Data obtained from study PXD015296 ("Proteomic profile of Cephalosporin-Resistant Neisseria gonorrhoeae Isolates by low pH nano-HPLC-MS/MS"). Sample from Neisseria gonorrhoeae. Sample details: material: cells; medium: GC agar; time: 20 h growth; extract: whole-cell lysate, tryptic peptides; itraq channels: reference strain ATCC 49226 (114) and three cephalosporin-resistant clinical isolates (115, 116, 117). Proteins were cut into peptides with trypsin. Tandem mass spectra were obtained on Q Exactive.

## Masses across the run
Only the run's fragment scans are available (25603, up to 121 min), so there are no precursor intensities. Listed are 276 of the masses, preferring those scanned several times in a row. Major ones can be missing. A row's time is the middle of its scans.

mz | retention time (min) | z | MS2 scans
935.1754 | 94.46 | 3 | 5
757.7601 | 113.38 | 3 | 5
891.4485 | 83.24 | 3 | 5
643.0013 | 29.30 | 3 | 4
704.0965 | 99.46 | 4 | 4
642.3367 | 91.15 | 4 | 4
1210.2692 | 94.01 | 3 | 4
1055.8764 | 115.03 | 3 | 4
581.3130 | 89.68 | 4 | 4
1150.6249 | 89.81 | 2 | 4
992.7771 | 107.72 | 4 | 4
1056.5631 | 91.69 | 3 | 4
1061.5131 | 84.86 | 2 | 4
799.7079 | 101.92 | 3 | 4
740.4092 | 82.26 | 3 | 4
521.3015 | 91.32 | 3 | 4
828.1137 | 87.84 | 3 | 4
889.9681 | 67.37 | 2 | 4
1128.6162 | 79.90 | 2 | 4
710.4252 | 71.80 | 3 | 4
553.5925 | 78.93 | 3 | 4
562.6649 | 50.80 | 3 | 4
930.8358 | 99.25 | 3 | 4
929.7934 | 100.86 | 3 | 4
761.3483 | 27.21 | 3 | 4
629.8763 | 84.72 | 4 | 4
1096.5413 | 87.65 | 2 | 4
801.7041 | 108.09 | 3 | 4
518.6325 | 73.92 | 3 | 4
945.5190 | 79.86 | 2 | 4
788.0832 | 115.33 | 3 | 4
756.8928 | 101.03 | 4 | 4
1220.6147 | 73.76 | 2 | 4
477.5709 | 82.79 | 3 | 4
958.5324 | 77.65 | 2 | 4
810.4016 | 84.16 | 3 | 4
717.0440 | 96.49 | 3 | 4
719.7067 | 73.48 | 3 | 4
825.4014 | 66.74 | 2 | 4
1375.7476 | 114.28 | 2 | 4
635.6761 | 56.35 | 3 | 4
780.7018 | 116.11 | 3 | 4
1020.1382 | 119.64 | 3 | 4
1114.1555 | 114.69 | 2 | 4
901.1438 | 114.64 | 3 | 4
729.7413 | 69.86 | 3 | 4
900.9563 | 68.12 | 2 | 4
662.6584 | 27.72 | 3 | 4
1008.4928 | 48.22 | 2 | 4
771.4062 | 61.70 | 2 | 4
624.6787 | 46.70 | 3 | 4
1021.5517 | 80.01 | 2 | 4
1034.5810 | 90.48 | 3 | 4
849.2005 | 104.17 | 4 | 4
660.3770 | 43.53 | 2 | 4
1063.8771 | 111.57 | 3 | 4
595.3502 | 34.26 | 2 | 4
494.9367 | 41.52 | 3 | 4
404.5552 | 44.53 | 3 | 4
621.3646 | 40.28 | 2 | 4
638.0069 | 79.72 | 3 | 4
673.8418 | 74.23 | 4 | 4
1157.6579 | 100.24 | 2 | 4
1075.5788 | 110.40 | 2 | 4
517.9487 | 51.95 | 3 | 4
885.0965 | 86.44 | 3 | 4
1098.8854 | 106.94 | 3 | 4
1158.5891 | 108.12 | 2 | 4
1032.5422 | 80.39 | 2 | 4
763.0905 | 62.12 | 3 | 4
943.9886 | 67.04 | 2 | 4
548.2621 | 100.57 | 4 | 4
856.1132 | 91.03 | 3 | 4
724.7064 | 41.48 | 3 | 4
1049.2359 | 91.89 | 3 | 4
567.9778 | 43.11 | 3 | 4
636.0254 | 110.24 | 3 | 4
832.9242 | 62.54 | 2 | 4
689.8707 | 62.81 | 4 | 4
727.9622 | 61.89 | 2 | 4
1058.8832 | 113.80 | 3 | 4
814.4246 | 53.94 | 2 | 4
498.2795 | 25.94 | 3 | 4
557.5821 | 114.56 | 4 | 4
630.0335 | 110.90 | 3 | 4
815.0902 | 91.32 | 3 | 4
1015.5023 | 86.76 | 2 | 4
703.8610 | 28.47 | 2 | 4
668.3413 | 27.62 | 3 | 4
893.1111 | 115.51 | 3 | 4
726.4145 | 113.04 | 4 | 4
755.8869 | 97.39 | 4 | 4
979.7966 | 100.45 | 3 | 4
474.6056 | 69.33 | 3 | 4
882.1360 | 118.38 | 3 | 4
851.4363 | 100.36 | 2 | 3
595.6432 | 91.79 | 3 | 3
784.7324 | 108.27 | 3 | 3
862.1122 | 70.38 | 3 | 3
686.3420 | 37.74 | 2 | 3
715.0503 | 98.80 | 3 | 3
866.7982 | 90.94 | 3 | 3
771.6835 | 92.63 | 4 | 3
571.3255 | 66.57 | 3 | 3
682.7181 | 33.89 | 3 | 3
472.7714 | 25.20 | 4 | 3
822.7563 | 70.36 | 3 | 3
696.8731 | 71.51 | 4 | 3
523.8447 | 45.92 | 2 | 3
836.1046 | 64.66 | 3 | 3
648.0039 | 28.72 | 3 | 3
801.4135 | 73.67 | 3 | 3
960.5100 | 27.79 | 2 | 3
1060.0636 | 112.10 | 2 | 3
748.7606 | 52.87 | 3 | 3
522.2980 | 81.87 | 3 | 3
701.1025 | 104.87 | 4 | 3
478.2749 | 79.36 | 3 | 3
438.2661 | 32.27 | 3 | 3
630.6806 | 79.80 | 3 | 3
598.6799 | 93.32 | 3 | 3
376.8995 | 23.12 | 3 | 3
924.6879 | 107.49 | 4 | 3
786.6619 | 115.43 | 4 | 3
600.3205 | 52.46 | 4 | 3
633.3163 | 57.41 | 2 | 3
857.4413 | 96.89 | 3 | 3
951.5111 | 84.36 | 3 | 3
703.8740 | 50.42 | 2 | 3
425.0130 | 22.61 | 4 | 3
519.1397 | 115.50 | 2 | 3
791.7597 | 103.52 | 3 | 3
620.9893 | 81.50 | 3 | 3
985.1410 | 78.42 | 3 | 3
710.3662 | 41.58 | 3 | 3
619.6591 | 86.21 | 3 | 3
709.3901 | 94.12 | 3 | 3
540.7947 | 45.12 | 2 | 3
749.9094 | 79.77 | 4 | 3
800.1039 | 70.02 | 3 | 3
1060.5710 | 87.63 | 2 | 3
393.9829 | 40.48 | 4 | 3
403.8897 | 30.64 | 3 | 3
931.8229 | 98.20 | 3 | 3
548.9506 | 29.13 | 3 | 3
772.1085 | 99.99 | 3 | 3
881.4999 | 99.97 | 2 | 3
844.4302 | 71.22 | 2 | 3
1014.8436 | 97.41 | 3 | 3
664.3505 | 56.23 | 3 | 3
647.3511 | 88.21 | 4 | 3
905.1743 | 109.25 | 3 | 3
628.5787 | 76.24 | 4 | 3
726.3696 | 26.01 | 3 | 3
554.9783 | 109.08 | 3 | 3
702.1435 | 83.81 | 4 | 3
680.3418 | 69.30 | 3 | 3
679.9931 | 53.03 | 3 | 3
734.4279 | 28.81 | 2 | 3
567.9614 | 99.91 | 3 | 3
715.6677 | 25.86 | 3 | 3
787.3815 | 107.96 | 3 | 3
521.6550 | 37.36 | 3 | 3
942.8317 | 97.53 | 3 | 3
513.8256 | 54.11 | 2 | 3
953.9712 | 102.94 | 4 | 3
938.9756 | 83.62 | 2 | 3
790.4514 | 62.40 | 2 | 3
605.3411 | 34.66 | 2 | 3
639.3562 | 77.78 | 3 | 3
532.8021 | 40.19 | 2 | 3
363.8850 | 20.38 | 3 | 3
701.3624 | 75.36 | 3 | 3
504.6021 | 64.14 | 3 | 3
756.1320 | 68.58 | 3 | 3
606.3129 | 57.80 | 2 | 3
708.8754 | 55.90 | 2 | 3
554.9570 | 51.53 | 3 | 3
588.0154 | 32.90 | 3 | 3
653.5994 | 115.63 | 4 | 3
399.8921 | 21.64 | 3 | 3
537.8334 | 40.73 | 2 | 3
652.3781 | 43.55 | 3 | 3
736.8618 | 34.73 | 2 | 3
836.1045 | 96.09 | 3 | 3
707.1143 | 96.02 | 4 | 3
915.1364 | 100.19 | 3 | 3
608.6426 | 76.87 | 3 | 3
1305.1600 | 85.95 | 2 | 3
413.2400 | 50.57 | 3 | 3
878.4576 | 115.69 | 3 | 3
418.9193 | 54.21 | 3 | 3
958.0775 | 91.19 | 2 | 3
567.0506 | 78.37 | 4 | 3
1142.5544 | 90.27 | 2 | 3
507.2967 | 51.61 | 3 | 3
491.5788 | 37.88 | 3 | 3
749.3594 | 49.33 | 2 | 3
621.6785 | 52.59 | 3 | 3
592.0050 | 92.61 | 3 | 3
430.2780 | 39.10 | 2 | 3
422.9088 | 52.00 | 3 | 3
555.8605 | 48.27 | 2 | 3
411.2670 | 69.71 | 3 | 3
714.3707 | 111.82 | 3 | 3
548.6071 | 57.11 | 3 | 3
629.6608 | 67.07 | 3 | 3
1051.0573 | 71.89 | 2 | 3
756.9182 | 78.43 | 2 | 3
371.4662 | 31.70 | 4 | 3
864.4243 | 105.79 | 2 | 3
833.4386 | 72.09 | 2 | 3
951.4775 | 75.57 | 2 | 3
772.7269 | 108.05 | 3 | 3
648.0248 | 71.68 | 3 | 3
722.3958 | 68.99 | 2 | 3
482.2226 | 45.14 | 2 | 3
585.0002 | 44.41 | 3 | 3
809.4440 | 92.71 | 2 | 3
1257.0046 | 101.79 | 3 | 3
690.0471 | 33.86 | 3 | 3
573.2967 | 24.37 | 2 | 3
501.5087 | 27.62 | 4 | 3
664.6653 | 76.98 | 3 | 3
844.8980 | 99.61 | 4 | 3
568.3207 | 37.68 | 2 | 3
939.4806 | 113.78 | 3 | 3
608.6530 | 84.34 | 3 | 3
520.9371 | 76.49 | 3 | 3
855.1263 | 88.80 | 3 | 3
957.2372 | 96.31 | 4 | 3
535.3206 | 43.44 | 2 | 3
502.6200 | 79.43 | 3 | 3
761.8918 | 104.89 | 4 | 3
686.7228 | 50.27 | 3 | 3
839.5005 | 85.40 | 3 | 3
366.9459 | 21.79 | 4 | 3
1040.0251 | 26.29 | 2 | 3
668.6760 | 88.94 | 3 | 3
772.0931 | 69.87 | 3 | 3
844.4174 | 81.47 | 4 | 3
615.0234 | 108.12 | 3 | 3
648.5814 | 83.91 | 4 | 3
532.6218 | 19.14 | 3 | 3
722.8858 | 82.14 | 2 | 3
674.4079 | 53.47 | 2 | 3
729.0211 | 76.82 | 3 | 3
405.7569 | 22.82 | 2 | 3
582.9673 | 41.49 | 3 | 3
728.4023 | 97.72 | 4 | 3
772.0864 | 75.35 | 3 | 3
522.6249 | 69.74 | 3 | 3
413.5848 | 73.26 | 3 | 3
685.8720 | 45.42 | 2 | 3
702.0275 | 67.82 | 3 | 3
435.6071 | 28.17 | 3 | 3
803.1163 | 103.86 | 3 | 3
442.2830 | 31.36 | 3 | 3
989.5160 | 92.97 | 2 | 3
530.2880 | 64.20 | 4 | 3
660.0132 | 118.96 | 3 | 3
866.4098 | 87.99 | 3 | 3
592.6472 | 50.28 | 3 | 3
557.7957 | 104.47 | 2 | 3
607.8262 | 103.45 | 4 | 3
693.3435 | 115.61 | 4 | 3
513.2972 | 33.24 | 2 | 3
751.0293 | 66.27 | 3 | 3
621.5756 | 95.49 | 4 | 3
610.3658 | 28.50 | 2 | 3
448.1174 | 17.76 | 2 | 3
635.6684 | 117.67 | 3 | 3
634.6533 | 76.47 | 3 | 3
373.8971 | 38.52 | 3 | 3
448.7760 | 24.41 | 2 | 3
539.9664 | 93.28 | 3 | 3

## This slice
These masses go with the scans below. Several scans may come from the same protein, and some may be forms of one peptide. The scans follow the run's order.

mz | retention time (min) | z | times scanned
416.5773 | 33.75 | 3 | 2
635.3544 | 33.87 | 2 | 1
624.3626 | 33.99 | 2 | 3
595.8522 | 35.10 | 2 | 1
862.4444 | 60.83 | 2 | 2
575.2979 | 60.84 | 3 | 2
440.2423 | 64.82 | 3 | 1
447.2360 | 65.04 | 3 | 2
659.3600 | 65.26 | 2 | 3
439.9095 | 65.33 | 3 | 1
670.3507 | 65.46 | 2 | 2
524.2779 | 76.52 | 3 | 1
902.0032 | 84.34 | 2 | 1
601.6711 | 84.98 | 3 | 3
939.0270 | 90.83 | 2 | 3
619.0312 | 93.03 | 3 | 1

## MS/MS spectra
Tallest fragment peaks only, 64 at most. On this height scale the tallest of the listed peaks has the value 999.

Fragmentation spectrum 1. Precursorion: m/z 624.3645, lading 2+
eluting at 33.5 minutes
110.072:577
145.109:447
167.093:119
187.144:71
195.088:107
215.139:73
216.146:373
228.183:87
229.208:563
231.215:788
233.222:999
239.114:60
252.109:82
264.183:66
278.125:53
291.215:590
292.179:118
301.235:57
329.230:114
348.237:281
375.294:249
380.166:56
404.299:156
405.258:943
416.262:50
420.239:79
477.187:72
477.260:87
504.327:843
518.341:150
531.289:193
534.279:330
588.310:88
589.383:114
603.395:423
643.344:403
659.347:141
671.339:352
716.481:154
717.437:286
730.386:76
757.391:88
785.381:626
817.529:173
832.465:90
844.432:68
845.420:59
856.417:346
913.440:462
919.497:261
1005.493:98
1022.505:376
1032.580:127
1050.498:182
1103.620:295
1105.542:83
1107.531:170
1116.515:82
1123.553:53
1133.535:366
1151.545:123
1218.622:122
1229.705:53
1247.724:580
Peptide call: (itraq4)-AISDGAANIK(itraq4)
Reliability: very high, 99%
Lower-ranked matches: none
Explained peaks:
291.22,y1
404.30,y2
518.34,y3
589.38,y4
717.44,y6
832.47,y7
919.50,y8
1032.58,y9
216.15,b1
329.23,b2
416.26,b3
531.29,b4
588.31,b5
659.35,b6
730.39,b7
844.43,b8
301.24,a2
1247.72,prec
145.11,intact tag
Likely interfering peptide: (itraq4)-FQGGHNAGHTLVVGGK(itraq4) (3+), giving y2 348.24, y3 405.26, b2 420.24, b3 477.26, y4 504.33, b4 534.28, y5 603.40, b5 671.34, y6 716.48, b6 785.38, y7 817.53, b7 856.42, b8 913.44, b9 1050.50, b10 1151.55

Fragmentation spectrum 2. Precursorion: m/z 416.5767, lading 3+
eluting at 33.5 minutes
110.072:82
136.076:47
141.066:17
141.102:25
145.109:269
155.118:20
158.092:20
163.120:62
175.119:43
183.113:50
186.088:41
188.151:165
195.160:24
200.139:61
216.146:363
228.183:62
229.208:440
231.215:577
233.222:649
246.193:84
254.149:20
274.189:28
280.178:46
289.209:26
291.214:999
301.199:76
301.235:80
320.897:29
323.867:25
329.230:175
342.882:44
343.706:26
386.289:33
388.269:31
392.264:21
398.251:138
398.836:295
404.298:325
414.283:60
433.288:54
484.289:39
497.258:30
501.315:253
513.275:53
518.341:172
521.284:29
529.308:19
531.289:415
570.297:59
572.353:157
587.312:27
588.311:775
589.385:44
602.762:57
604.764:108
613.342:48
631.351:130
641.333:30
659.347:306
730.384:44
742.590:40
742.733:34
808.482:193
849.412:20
The same neutral mass as scan 1, in a different charge state and at about the same time. The peaks in common include that scan's b2, b4, b5, b6, b7, y1, y2 and y3.
Peptide call: (itraq4)-AISDGAANIK(itraq4)
Reliability: very high, 99%
Lower-ranked matches: none
Explained peaks:
291.21,y1
404.30,y2
518.34,y3
216.15,b1
329.23,b2
531.29,b4
588.31,b5
659.35,b6
730.38,b7
274.19,y1-NH3
386.29,y2-H2O
501.32,y3-NH3
572.35,y4-NH3
398.25,b3-H2O
513.28,b4-H2O
570.30,b5-H2O
641.33,b6-H2O
188.15,a1
301.24,a2
388.27,a3
631.35,a6
158.09,internal AN-CO
186.09,internal AN
145.11,intact tag

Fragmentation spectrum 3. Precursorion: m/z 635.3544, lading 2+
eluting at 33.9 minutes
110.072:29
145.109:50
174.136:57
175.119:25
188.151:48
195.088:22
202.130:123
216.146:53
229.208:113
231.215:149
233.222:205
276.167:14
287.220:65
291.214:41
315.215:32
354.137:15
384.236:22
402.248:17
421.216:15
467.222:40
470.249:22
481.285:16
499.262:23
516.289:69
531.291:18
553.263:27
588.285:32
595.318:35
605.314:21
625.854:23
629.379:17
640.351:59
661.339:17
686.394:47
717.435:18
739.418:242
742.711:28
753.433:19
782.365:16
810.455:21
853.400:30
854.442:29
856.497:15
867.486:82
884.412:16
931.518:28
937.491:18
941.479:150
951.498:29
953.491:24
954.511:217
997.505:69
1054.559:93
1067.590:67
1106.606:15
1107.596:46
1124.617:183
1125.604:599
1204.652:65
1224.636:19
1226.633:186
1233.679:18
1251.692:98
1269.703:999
Peptide call: (itraq4)-AISDGAANIK(itraq4) with a sodium ion in place of a proton (+21.982 Da); the site is not settled
Reliability: low, 40%
Lower-ranked matches: none
Explained peaks:
291.21,y1
717.44,y6
854.44,y7
941.48,y8
1054.56,y9
216.15,b1
188.15,a1
1269.70,prec
145.11,intact tag

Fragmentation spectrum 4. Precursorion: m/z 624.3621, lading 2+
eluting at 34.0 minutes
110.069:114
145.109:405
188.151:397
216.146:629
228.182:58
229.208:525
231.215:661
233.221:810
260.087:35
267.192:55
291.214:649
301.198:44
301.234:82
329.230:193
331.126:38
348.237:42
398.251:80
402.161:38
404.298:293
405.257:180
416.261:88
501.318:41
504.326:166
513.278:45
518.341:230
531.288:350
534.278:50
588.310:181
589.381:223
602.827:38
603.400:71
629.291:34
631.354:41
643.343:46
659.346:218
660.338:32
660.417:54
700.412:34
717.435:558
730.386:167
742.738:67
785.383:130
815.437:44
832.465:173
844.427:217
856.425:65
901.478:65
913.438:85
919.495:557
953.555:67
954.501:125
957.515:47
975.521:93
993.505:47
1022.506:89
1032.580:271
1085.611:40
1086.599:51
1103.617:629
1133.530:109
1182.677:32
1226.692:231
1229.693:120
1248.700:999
Same neutral mass as scan 2, in a different charge state and at about the same time. Recurring here: that scan's b2, b4, b5, b6, b7, y1, y2 and y3.
Peptide call: (itraq4)-AISDGAANIK(itraq4)
Reliability: very high, 99%
Lower-ranked matches: none
Explained peaks:
291.21,y1
404.30,y2
518.34,y3
589.38,y4
660.42,y5
717.44,y6
832.47,y7
919.50,y8
1032.58,y9
216.15,b1
329.23,b2
416.26,b3
531.29,b4
588.31,b5
659.35,b6
730.39,b7
844.43,b8
957.52,b9
501.32,y3-NH3
700.41,y6-NH3
815.44,y7-NH3
901.48,y8-H2O
398.25,b3-H2O
513.28,b4-H2O
188.15,a1
301.23,a2
631.35,a6
260.09,internal SDG
331.13,internal SDGA
145.11,intact tag
Likely interfering peptide: (itraq4)-FQGGHNAGHTLVVGGK(itraq4) (3+), giving y2 348.24, y3 405.26, y4 504.33, b4 534.28, b6 785.38, b8 913.44

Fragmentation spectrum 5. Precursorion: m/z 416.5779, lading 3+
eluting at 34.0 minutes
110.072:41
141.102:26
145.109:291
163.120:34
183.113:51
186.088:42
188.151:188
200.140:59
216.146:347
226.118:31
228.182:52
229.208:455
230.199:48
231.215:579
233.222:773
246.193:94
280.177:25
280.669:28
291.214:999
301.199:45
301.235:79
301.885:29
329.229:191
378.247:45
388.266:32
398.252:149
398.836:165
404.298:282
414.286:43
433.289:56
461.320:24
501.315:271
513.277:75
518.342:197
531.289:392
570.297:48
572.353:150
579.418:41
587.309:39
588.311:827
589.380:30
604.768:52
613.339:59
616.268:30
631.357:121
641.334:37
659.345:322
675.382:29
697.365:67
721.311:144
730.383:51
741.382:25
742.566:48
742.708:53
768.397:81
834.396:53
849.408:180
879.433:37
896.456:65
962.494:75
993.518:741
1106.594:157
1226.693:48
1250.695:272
The same neutral mass as scan 4, in a different charge state and at about the same time. The peaks in common include that scan's b4, b5, b6, b7, y1, y2, y3 and y4.
Peptide call: (itraq4)-AISDGAANIK(itraq4)
Reliability: very high, 99%
Lower-ranked matches: none
Explained peaks:
291.21,y1
404.30,y2
518.34,y3
589.38,y4
216.15,b1
329.23,b2
531.29,b4
588.31,b5
659.35,b6
730.38,b7
501.32,y3-NH3
572.35,y4-NH3
398.25,b3-H2O
513.28,b4-H2O
570.30,b5-H2O
641.33,b6-H2O
188.15,a1
301.24,a2
388.27,a3
186.09,internal AN
145.11,intact tag

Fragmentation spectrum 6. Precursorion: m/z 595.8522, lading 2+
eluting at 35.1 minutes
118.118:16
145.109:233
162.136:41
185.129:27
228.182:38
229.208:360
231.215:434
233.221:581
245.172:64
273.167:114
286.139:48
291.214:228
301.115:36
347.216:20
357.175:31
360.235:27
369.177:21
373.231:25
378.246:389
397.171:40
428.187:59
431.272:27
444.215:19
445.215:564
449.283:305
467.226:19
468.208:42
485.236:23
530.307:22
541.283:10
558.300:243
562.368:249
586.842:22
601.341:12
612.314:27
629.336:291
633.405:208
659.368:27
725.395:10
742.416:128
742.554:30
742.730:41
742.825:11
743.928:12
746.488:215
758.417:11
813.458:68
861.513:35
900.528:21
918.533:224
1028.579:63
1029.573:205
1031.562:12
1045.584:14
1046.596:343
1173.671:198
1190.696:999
Peptide call: (itraq4)-QGDLALASK(itraq4)
Reliability: very high, 99%
Lower-ranked matches: none
Explained peaks:
291.21,y1
378.25,y2
449.28,y3
562.37,y4
633.41,y5
746.49,y6
861.51,y7
918.53,y8
273.17,b1
445.22,b3
558.30,b4
629.34,b5
742.42,b6
813.46,b7
360.24,y2-H2O
431.27,y3-H2O
900.53,y8-H2O
428.19,b3-NH3
612.31,b5-NH3
725.40,b6-NH3
245.17,a1
530.31,a4
601.34,a5
586.84,prec-H2O++
1190.70,prec
185.13,internal LA
286.14,internal GDL
357.18,internal GDLA
145.11,intact tag

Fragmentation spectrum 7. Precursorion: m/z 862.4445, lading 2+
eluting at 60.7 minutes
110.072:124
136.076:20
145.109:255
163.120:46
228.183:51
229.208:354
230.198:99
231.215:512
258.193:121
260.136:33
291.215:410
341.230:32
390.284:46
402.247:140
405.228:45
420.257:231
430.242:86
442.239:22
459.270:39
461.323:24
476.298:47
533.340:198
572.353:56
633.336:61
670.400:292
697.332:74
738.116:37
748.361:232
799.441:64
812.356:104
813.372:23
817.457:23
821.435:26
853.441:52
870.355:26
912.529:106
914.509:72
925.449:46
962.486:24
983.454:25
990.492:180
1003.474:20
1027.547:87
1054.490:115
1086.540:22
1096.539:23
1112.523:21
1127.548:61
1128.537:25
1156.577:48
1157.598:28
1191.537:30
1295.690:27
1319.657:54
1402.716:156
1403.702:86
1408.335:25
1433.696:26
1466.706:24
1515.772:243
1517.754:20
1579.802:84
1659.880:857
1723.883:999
Peptide call: (itraq4)-LM(ox)YEDLEHLEK(itraq4)
Reliability: very high, 99%
Lower-ranked matches: none
Explained peaks:
291.22,y1
420.26,y2
533.34,y3
670.40,y4
799.44,y5
912.53,y6
1027.55,y7
1156.58,y8
1319.66,y9
1466.71,y10
258.19,b1
405.23,b2
697.33,b4
812.36,b5
925.45,b6
1054.49,b7
1191.54,b8
402.25,y2-H2O
341.23,b2-CH4SO
633.34,b4-CH4SO
748.36,b5-CH4SO
990.49,b7-CH4SO
1127.55,b8-CH4SO
230.20,a1
853.44,prec-H2O++
1723.88,prec
110.07,H immonium
136.08,Y immonium
145.11,intact tag

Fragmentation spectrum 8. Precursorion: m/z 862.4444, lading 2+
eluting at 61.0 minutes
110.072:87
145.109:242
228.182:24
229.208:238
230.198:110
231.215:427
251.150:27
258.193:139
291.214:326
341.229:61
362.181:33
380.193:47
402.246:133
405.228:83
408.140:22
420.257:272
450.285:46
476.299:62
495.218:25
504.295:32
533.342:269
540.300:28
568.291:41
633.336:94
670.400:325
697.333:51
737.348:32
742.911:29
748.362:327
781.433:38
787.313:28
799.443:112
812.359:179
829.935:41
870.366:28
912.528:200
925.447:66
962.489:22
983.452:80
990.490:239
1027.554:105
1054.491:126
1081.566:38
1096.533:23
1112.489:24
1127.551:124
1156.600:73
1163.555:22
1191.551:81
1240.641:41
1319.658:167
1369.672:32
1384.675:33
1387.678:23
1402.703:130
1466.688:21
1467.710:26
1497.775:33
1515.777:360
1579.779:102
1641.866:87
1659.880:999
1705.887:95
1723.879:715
Same precursor as scan 7 and at about the same time. Shared peaks include scan 7's y3, y4, y5, y6, y7, y8, y9 and y10.
Peptide call: (itraq4)-LM(ox)YEDLEHLEK(itraq4)
Reliability: very high, 99%
Lower-ranked matches: none
Explained peaks:
291.21,y1
420.26,y2
533.34,y3
670.40,y4
799.44,y5
912.53,y6
1027.55,y7
1156.60,y8
1319.66,y9
1466.69,y10
258.19,b1
405.23,b2
568.29,b3
697.33,b4
812.36,b5
925.45,b6
1054.49,b7
1191.55,b8
402.25,y2-H2O
781.43,y5-H2O
1402.70,y10-CH4SO
341.23,b2-CH4SO
504.30,b3-CH4SO
633.34,b4-CH4SO
748.36,b5-CH4SO
990.49,b7-CH4SO
1127.55,b8-CH4SO
1369.67,b10-CH4SO
230.20,a1
540.30,a3
1163.56,a8
1723.88,prec
362.18,internal LEH-H2O
380.19,internal LEH
408.14,internal YED
495.22,internal DLEH
110.07,H immonium
145.11,intact tag

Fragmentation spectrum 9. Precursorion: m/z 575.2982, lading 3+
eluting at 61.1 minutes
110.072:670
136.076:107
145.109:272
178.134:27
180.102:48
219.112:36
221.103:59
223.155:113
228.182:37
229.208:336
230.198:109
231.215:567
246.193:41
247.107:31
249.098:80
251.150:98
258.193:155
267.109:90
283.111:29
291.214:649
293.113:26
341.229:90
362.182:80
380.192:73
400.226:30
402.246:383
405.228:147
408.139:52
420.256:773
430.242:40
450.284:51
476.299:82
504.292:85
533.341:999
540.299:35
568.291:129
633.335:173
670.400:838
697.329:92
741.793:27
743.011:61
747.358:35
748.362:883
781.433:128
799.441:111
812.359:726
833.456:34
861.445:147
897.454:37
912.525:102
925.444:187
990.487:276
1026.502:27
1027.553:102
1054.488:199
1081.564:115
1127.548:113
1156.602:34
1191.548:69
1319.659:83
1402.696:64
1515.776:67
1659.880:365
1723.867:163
Same neutral mass as scan 8, at another charge and at about the same time. The peaks in common include that scan's y2, y3, y4, y5, y6, y7, y8 and y9.
Peptide call: (itraq4)-LM(ox)YEDLEHLEK(itraq4)
Reliability: very high, 99%
Lower-ranked matches: none
Explained peaks:
291.21,y1
420.26,y2
533.34,y3
670.40,y4
799.44,y5
400.23,y5++
912.53,y6
1027.55,y7
1156.60,y8
1319.66,y9
258.19,b1
405.23,b2
568.29,b3
697.33,b4
812.36,b5
925.44,b6
1054.49,b7
1191.55,b8
402.25,y2-H2O
781.43,y5-H2O
1402.70,y10-CH4SO
341.23,b2-CH4SO
504.29,b3-CH4SO
633.34,b4-CH4SO
748.36,b5-CH4SO
861.45,b6-CH4SO
990.49,b7-CH4SO
1127.55,b8-CH4SO
230.20,a1
540.30,a3
897.45,a6
223.16,internal HL-CO
249.10,internal EH-H2O
251.15,internal HL
267.11,internal EH
293.11,internal YE
362.18,internal LEH-H2O
380.19,internal LEH
408.14,internal YED
110.07,H immonium
136.08,Y immonium
145.11,intact tag

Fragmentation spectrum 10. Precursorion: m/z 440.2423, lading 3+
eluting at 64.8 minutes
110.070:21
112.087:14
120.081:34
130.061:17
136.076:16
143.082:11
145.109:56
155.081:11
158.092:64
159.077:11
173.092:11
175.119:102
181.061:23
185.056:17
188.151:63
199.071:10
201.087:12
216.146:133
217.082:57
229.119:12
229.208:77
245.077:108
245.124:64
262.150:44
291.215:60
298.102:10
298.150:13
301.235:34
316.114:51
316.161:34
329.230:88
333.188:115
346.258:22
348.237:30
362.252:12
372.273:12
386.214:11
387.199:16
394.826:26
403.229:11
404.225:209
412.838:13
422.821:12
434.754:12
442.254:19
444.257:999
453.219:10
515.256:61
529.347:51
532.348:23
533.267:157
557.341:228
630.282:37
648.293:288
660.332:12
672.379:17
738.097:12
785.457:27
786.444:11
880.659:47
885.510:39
Peptide call: (itraq4)-AIDLIDEAASR selected as M+1
Reliability: very high, 99%
Lower-ranked matches: none
Explained peaks:
175.12,y1
262.15,y2
333.19,y3
404.23,y4
533.27,y5
648.29,y6
216.15,b1
329.23,b2
444.26,b3
557.34,b4
785.46,b6
158.09,y1-NH3
245.12,y2-NH3
316.16,y3-NH3
386.21,y4-H2O
387.20,y4-NH3
515.26,y5-H2O
630.28,y6-H2O
188.15,a1
301.24,a2
529.35,a4
143.08,internal AA
159.08,internal AS
173.09,internal EA-CO
201.09,internal EA
217.08,internal DE-CO
229.12,internal ID
245.08,internal DE
298.10,internal DEA-H2O
316.11,internal DEA
112.09,R-NH3 immonium
145.11,intact tag

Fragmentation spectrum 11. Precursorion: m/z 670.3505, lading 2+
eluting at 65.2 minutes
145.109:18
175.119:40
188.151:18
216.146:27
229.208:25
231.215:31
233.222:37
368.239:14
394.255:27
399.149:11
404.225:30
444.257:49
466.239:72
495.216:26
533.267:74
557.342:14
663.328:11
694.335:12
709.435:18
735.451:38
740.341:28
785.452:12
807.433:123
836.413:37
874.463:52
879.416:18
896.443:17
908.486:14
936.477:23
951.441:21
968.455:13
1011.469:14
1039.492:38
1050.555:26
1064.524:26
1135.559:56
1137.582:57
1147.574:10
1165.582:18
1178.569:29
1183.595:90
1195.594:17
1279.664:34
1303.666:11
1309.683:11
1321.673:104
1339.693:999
Peptide call: (itraq4)-AIDLIDEAASR with a sodium ion in place of a proton (+21.982 Da) (unlocalised)
Reliability: high, 90%
Lower-ranked matches: none
Explained peaks:
175.12,y1
404.23,y4
533.27,y5
874.46,y8
1011.47,y9
216.15,b1
466.24,b3
807.43,b6
936.48,b7
1165.58,b10
1147.57,b10-H2O
188.15,a1
908.49,a7
1137.58,a10
1339.69,prec
145.11,intact tag

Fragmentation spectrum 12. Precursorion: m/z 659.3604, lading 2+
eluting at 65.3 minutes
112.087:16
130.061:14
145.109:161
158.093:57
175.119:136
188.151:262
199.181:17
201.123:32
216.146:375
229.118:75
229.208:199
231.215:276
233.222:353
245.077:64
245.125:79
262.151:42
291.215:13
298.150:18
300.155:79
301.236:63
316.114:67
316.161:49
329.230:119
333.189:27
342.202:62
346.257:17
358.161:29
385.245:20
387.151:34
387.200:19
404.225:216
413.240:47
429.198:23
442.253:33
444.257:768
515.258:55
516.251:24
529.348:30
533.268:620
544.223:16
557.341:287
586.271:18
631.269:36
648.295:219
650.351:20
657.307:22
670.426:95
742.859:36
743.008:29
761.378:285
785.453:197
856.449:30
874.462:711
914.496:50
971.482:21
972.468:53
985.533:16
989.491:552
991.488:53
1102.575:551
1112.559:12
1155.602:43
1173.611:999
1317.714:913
Compared with scan 11, the neutral mass is about 21.98 Da lighter. The peaks in common include that scan's b1, y1, y4, y5 and y8. Shifted by that mass: that scan's b3 to 444.26, b6 to 785.45, b7 to 914.50, y9 to 989.49.
Peptide call: (itraq4)-AIDLIDEAASR
Reliability: very high, 99%
Lower-ranked matches: none
Explained peaks:
175.12,y1
262.15,y2
333.19,y3
404.23,y4
533.27,y5
648.30,y6
761.38,y7
874.46,y8
989.49,y9
1102.58,y10
216.15,b1
329.23,b2
444.26,b3
557.34,b4
670.43,b5
785.45,b6
914.50,b7
985.53,b8
158.09,y1-NH3
245.13,y2-NH3
316.16,y3-NH3
387.20,y4-NH3
515.26,y5-H2O
631.27,y6-NH3
856.45,y8-H2O
971.48,y9-H2O
972.47,y9-NH3
188.15,a1
301.24,a2
529.35,a4
650.35,prec-H2O++
1317.71,prec
201.12,internal ID-CO
229.12,internal ID
245.08,internal DE
316.11,internal DEA
342.20,internal IDL
358.16,internal IDE
387.15,internal DEAA
429.20,internal IDEA
112.09,R-NH3 immonium
145.11,intact tag

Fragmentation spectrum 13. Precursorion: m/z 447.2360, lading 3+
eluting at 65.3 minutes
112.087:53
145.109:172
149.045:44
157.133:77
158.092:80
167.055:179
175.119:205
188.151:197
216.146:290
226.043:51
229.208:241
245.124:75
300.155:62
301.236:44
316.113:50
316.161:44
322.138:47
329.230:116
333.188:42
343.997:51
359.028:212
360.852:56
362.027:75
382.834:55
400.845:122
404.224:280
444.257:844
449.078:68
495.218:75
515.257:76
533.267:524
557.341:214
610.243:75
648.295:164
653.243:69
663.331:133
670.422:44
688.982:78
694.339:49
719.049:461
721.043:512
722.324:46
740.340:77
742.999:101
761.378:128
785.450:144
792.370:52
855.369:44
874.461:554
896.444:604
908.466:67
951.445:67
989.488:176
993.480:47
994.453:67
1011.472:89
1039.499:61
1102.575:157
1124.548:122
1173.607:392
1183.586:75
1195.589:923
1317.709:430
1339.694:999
The same neutral mass as scan 11, in a different charge state and at about the same time. A modification may sit on another residue here, which would move the fragments between the two sites. The peaks in common include that scan's b1, y1, y4, y5 and y9.
Peptide call: (itraq4)-AIDLIDEAASR and a sodium ion in place of a proton (+21.982 Da), position not fixed by the fragments
Reliability: high, 90%
Lower-ranked matches: none
Explained peaks:
175.12,y1
333.19,y3
404.22,y4
533.27,y5
896.44,y8
1011.47,y9
1124.55,y10
216.15,b1
329.23,b2
444.26,b3
557.34,b4
670.42,b5
158.09,y1-NH3
245.12,y2-NH3
316.16,y3-NH3
515.26,y5-H2O
653.24,y6-NH3
188.15,a1
301.24,a2
1339.69,prec
112.09,R-NH3 immonium
145.11,intact tag

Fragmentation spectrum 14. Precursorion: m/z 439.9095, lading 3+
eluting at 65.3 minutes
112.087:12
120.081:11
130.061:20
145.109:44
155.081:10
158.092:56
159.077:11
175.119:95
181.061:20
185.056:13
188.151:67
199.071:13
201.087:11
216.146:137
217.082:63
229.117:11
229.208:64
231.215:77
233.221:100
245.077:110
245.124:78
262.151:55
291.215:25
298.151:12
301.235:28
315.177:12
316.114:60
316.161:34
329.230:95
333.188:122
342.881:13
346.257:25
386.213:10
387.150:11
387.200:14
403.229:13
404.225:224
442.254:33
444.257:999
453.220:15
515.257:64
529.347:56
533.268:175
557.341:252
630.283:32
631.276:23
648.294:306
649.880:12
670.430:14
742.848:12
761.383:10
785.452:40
The same neutral mass as scan 12, in a different charge state and at about the same time. Shared peaks include that scan's b6, y1, y2, y3, y4, y5, y6 and y7.
Peptide call: (itraq4)-AIDLIDEAASR
Reliability: very high, 99%
Lower-ranked matches: none
Explained peaks:
175.12,y1
262.15,y2
333.19,y3
404.23,y4
533.27,y5
648.29,y6
761.38,y7
216.15,b1
329.23,b2
444.26,b3
557.34,b4
670.43,b5
785.45,b6
158.09,y1-NH3
245.12,y2-NH3
315.18,y3-H2O
316.16,y3-NH3
386.21,y4-H2O
387.20,y4-NH3
515.26,y5-H2O
630.28,y6-H2O
188.15,a1
301.24,a2
529.35,a4
159.08,internal AS
201.09,internal EA
217.08,internal DE-CO
229.12,internal ID
245.08,internal DE
316.11,internal DEA
387.15,internal DEAA
112.09,R-NH3 immonium
145.11,intact tag

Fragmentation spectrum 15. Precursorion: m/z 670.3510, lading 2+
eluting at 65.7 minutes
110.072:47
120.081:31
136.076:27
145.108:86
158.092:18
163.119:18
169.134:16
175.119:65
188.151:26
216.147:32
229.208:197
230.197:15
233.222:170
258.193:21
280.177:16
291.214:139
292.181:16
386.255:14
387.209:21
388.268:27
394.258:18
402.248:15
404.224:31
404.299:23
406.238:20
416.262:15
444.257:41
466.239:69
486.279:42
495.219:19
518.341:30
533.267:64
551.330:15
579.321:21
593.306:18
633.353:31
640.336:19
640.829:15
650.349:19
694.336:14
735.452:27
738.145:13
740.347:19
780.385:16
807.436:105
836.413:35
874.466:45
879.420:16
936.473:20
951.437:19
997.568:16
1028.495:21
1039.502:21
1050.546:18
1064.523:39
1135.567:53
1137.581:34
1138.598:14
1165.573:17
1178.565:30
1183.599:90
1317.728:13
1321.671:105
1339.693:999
Same precursor as scan 11. Recurring here: scan 11's b3, b6, b7, b10, y1, y4, y5 and y8.
Peptide call: (itraq4)-AIDLIDEAASR and a sodium ion in place of a proton (+21.982 Da), position not fixed by the fragments
Reliability: high, 90%
Lower-ranked matches: none
Explained peaks:
175.12,y1
404.22,y4
533.27,y5
874.47,y8
216.15,b1
466.24,b3
579.32,b4
807.44,b6
936.47,b7
1165.57,b10
158.09,y1-NH3
188.15,a1
551.33,a4
1137.58,a10
1339.69,prec
145.11,intact tag

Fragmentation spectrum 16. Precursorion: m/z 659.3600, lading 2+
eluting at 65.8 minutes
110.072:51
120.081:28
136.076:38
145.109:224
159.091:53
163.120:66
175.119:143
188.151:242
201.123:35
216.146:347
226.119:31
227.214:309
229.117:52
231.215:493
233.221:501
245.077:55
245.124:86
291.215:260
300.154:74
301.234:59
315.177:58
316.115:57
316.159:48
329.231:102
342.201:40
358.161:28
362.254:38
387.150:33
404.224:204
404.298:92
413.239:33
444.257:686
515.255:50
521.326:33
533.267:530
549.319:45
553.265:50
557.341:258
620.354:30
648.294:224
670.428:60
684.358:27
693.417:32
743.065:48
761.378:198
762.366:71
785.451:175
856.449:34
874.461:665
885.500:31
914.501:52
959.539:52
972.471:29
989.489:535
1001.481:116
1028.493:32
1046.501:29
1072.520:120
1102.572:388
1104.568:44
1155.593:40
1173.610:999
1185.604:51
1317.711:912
The same precursor as scan 12. The peaks in common include scan 12's y1, y4, y5, y6, y7, y8, y9 and y10.
Peptide call: (itraq4)-AIDLIDEAASR
Reliability: very high, 99%
Lower-ranked matches: none
Explained peaks:
175.12,y1
404.22,y4
533.27,y5
648.29,y6
761.38,y7
874.46,y8
989.49,y9
1102.57,y10
216.15,b1
329.23,b2
444.26,b3
557.34,b4
670.43,b5
785.45,b6
914.50,b7
245.12,y2-NH3
315.18,y3-H2O
316.16,y3-NH3
515.26,y5-H2O
856.45,y8-H2O
972.47,y9-NH3
188.15,a1
301.23,a2
1317.71,prec
201.12,internal ID-CO
229.12,internal ID
245.08,internal DE
316.12,internal DEA
342.20,internal IDL
358.16,internal IDE
387.15,internal DEAA
145.11,intact tag

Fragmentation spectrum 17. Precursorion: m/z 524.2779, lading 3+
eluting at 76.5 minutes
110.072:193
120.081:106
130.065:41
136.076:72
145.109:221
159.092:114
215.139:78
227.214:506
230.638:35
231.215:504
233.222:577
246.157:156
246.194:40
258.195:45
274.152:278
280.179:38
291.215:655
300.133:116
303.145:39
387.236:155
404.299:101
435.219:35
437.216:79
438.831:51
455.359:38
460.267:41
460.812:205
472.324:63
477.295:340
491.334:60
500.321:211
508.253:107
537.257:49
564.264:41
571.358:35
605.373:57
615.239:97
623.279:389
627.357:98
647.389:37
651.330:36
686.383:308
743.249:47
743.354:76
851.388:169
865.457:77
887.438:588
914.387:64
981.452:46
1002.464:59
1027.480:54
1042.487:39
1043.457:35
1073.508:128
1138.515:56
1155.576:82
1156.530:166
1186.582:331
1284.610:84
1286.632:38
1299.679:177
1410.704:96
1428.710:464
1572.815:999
Peptide call: (itraq4)-EYADLDEIWK(itraq4) selected as M+1
Reliability: high, 90%
Lower-ranked matches: none
Explained peaks:
291.22,y1
477.30,y2
274.15,b1
437.22,b2
508.25,b3
623.28,b4
851.39,b6
460.27,y2-NH3
230.64,y2-NH3++
246.16,a1
136.08,Y immonium
159.09,W immonium
145.11,intact tag

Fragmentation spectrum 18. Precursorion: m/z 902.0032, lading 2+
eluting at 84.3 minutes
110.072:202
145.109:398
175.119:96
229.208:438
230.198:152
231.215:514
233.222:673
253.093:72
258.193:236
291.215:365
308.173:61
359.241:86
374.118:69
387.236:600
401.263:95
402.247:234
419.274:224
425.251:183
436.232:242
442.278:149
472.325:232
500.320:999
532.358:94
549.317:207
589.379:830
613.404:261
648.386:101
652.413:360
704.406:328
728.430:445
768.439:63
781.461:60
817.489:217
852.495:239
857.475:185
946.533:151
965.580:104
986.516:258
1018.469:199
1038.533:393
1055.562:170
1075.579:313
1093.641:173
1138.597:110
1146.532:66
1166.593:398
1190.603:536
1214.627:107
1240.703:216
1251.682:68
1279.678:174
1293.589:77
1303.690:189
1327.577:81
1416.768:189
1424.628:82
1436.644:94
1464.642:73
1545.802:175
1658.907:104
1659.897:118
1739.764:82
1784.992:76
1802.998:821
Peptide call: (itraq4)-LELIDEEIDGLQK(itraq4)
Reliability: very high, 99%
Lower-ranked matches: none
Explained peaks:
291.22,y1
419.27,y2
532.36,y3
589.38,y4
704.41,y5
817.49,y6
946.53,y7
1075.58,y8
1190.60,y9
1303.69,y10
1416.77,y11
1545.80,y12
258.19,b1
387.24,b2
500.32,b3
613.40,b4
728.43,b5
857.48,b6
986.52,b7
1214.63,b9
401.26,y2-H2O
402.25,y2-NH3
230.20,a1
359.24,a2
472.33,a3
1803.00,prec
374.12,internal DEE
145.11,intact tag
Likely interfering peptide: (itraq4)-YQIVGC(cam)TMDDHFQIAEPIPGIR (3+), giving y1 175.12, b2 436.23, y4 442.28, b3 549.32, b4 648.39, y6 652.41, y7 781.46, y8 852.50, y9 965.58, y10 1093.64, y11 1240.70, b10 1327.58, b11 1464.64, b13 1739.76

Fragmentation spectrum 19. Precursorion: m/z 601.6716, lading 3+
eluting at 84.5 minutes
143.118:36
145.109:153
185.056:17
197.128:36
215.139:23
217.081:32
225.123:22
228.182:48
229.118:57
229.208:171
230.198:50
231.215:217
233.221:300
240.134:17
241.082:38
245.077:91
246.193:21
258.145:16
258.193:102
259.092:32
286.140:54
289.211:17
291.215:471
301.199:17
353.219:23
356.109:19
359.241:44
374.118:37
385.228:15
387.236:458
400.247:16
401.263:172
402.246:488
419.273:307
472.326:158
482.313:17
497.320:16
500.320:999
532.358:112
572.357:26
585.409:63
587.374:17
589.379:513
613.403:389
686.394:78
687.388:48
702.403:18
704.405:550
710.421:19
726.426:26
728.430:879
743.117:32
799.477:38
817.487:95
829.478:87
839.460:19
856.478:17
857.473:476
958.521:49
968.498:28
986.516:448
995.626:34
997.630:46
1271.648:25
Same neutral mass as scan 18, in a different charge state and at about the same time. Shared peaks include that scan's b6, b7, y1, y2, y3, y4, y5 and y6.
Peptide call: (itraq4)-LELIDEEIDGLQK(itraq4)
Reliability: very high, 99%
Lower-ranked matches: none
Explained peaks:
291.22,y1
419.27,y2
532.36,y3
589.38,y4
704.41,y5
817.49,y6
258.19,b1
387.24,b2
500.32,b3
613.40,b4
728.43,b5
857.47,b6
986.52,b7
1271.65,b10
401.26,y2-H2O
402.25,y2-NH3
572.36,y4-NH3
686.39,y5-H2O
799.48,y6-H2O
400.25,y6-H2O++
482.31,b3-H2O
710.42,b5-H2O
839.46,b6-H2O
968.50,b7-H2O
230.20,a1
359.24,a2
472.33,a3
585.41,a4
829.48,a6
958.52,a7
217.08,internal DE-CO
229.12,internal ID
241.08,internal EE-H2O
245.08,internal DE
259.09,internal EE
286.14,internal IDG
356.11,internal DEE-H2O
374.12,internal DEE
145.11,intact tag

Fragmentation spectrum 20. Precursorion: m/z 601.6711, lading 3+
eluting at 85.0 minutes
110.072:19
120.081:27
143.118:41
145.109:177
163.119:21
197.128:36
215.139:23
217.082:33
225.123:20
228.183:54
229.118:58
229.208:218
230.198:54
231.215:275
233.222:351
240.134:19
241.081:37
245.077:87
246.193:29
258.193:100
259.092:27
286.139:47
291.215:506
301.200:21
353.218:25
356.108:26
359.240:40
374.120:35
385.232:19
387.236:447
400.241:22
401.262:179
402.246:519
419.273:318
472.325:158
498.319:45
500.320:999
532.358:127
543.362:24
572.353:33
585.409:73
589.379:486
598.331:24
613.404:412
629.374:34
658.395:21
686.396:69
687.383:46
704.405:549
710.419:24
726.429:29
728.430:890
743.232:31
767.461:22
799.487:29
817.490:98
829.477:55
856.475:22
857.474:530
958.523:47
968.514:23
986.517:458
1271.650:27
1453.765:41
Same neutral mass as scan 18, at another charge. Shared peaks include scan 18's b6, b7, y1, y2, y3, y4, y5 and y6.
Peptide call: (itraq4)-LELIDEEIDGLQK(itraq4)
Reliability: very high, 99%
Lower-ranked matches: none
Explained peaks:
291.22,y1
419.27,y2
532.36,y3
589.38,y4
704.41,y5
817.49,y6
258.19,b1
387.24,b2
500.32,b3
613.40,b4
728.43,b5
857.47,b6
986.52,b7
1271.65,b10
401.26,y2-H2O
402.25,y2-NH3
572.35,y4-NH3
686.40,y5-H2O
687.38,y5-NH3
799.49,y6-H2O
400.24,y6-H2O++
710.42,b5-H2O
968.51,b7-H2O
230.20,a1
359.24,a2
472.33,a3
585.41,a4
829.48,a6
958.52,a7
217.08,internal DE-CO
229.12,internal ID
241.08,internal EE-H2O
245.08,internal DE
259.09,internal EE
286.14,internal IDG
356.11,internal DEE-H2O
374.12,internal DEE
145.11,intact tag

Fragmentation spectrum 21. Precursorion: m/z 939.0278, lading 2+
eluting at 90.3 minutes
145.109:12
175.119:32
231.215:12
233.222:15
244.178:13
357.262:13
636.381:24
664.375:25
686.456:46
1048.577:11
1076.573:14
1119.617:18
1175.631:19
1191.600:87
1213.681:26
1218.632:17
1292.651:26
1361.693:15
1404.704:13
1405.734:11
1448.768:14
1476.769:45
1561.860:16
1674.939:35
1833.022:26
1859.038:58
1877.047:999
Peptide call: (itraq4)-VLVGEPSVEDTIAILR + a sodium ion in place of a proton (+21.982 Da) (site open)
Reliability: high, 90%
Lower-ranked matches: none
Explained peaks:
175.12,y1
686.46,y6
1213.68,y11
244.18,b1
357.26,b2
664.38,b5
1076.57,b9
1191.60,b10
1292.65,b11
1405.73,b12
1476.77,b13
1404.70,y13-NH3
636.38,a5
1048.58,a9
1448.77,a13
1877.05,prec
145.11,intact tag

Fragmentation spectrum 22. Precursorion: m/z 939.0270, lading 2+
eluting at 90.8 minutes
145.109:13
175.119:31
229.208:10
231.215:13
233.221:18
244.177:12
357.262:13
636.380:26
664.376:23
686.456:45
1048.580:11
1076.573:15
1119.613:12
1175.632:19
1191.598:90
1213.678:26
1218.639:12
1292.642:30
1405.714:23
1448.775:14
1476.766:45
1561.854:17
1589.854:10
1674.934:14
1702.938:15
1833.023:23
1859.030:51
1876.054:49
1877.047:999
Same precursor as scan 21. Recurring here: that scan's b5, b9, b10, b11, b13, y1, y6 and y11.
Peptide call: (itraq4)-VLVGEPSVEDTIAILR with a sodium ion in place of a proton (+21.982 Da) (unlocalised)
Reliability: high, 90%
Lower-ranked matches: none
Explained peaks:
175.12,y1
686.46,y6
1213.68,y11
244.18,b1
357.26,b2
664.38,b5
1076.57,b9
1191.60,b10
1292.64,b11
1476.77,b13
1589.85,b14
1702.94,b15
636.38,a5
1048.58,a9
1448.78,a13
1561.85,a14
1674.93,a15
1877.05,prec
145.11,intact tag

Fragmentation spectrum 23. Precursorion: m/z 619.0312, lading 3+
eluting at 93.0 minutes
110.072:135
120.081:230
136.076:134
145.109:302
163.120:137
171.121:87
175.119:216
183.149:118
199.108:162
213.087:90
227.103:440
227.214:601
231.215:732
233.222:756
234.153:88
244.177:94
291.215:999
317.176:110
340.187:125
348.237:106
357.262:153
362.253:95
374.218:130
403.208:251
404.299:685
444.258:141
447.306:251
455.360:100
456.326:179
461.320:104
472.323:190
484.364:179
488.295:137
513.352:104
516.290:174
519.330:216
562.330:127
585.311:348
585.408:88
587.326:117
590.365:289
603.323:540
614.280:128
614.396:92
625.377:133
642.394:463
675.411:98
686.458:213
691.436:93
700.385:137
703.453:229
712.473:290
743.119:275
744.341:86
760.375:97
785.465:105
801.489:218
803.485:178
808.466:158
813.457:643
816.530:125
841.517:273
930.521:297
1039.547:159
Compared with scan 22, the neutral mass is about 21.97 Da lighter. Recurring here: scan 22's b1, b2, y1 and y6. Moved by the same mass: scan 22's b5 to 642.39.
Peptide call: (itraq4)-VLVGEPSVEDTIAILR
Reliability: high, 90%
Lower-ranked matches: none
Explained peaks:
175.12,y1
472.32,y4
585.41,y5
686.46,y6
801.49,y7
930.52,y8
700.39,y13++
244.18,b1
357.26,b2
456.33,b3
513.35,b4
642.39,b5
808.47,b7-H2O
614.40,a5
145.11,intact tag

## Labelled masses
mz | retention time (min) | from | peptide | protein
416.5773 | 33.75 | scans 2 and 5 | (itraq4)-AISDGAANIK(itraq4) | clpB
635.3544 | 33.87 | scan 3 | (itraq4)-AISDGAANIK(itraq4) and a sodium ion in place of a proton (+21.982 Da), position not fixed by the fragments (only a guess) | clpB, if the peptide is right
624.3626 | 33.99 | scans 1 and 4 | (itraq4)-AISDGAANIK(itraq4) | clpB
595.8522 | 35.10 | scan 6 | (itraq4)-QGDLALASK(itraq4) | clpB
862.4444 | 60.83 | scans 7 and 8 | (itraq4)-LM(ox)YEDLEHLEK(itraq4) | clpB
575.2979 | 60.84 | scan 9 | (itraq4)-LM(ox)YEDLEHLEK(itraq4) | clpB
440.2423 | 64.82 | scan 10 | (itraq4)-AIDLIDEAASR selected as M+1 | clpB
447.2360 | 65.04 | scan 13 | (itraq4)-AIDLIDEAASR and a sodium ion in place of a proton (+21.982 Da), position not fixed by the fragments | clpB
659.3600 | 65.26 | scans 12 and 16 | (itraq4)-AIDLIDEAASR | clpB
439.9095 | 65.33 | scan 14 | (itraq4)-AIDLIDEAASR | clpB
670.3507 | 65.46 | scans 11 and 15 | (itraq4)-AIDLIDEAASR with a sodium ion in place of a proton (+21.982 Da) (unlocalised) | clpB
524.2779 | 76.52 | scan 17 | (itraq4)-EYADLDEIWK(itraq4) selected as M+1 | clpB
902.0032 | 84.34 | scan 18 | (itraq4)-LELIDEEIDGLQK(itraq4) | clpB
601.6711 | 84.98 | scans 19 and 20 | (itraq4)-LELIDEEIDGLQK(itraq4) | clpB
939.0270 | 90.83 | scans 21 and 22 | (itraq4)-VLVGEPSVEDTIAILR and a sodium ion in place of a proton (+21.982 Da), position not fixed by the fragments | clpB
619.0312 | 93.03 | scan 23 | (itraq4)-VLVGEPSVEDTIAILR | clpB

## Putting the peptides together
- Scans 1, 2, 4, 5, 6, 7, 8, 9, 10, 11, 12, 13, 14, 15, 16, 17, 18, 19, 20, 21, 22 and 23: 7 peptides of Chaperone protein ClpB (clpB, A0AB74EGG2). These scans cover residues 336-351, 390-400, 441-463, 467-476 and 492-511 of its 859 residues. Scan 3 may belong here too.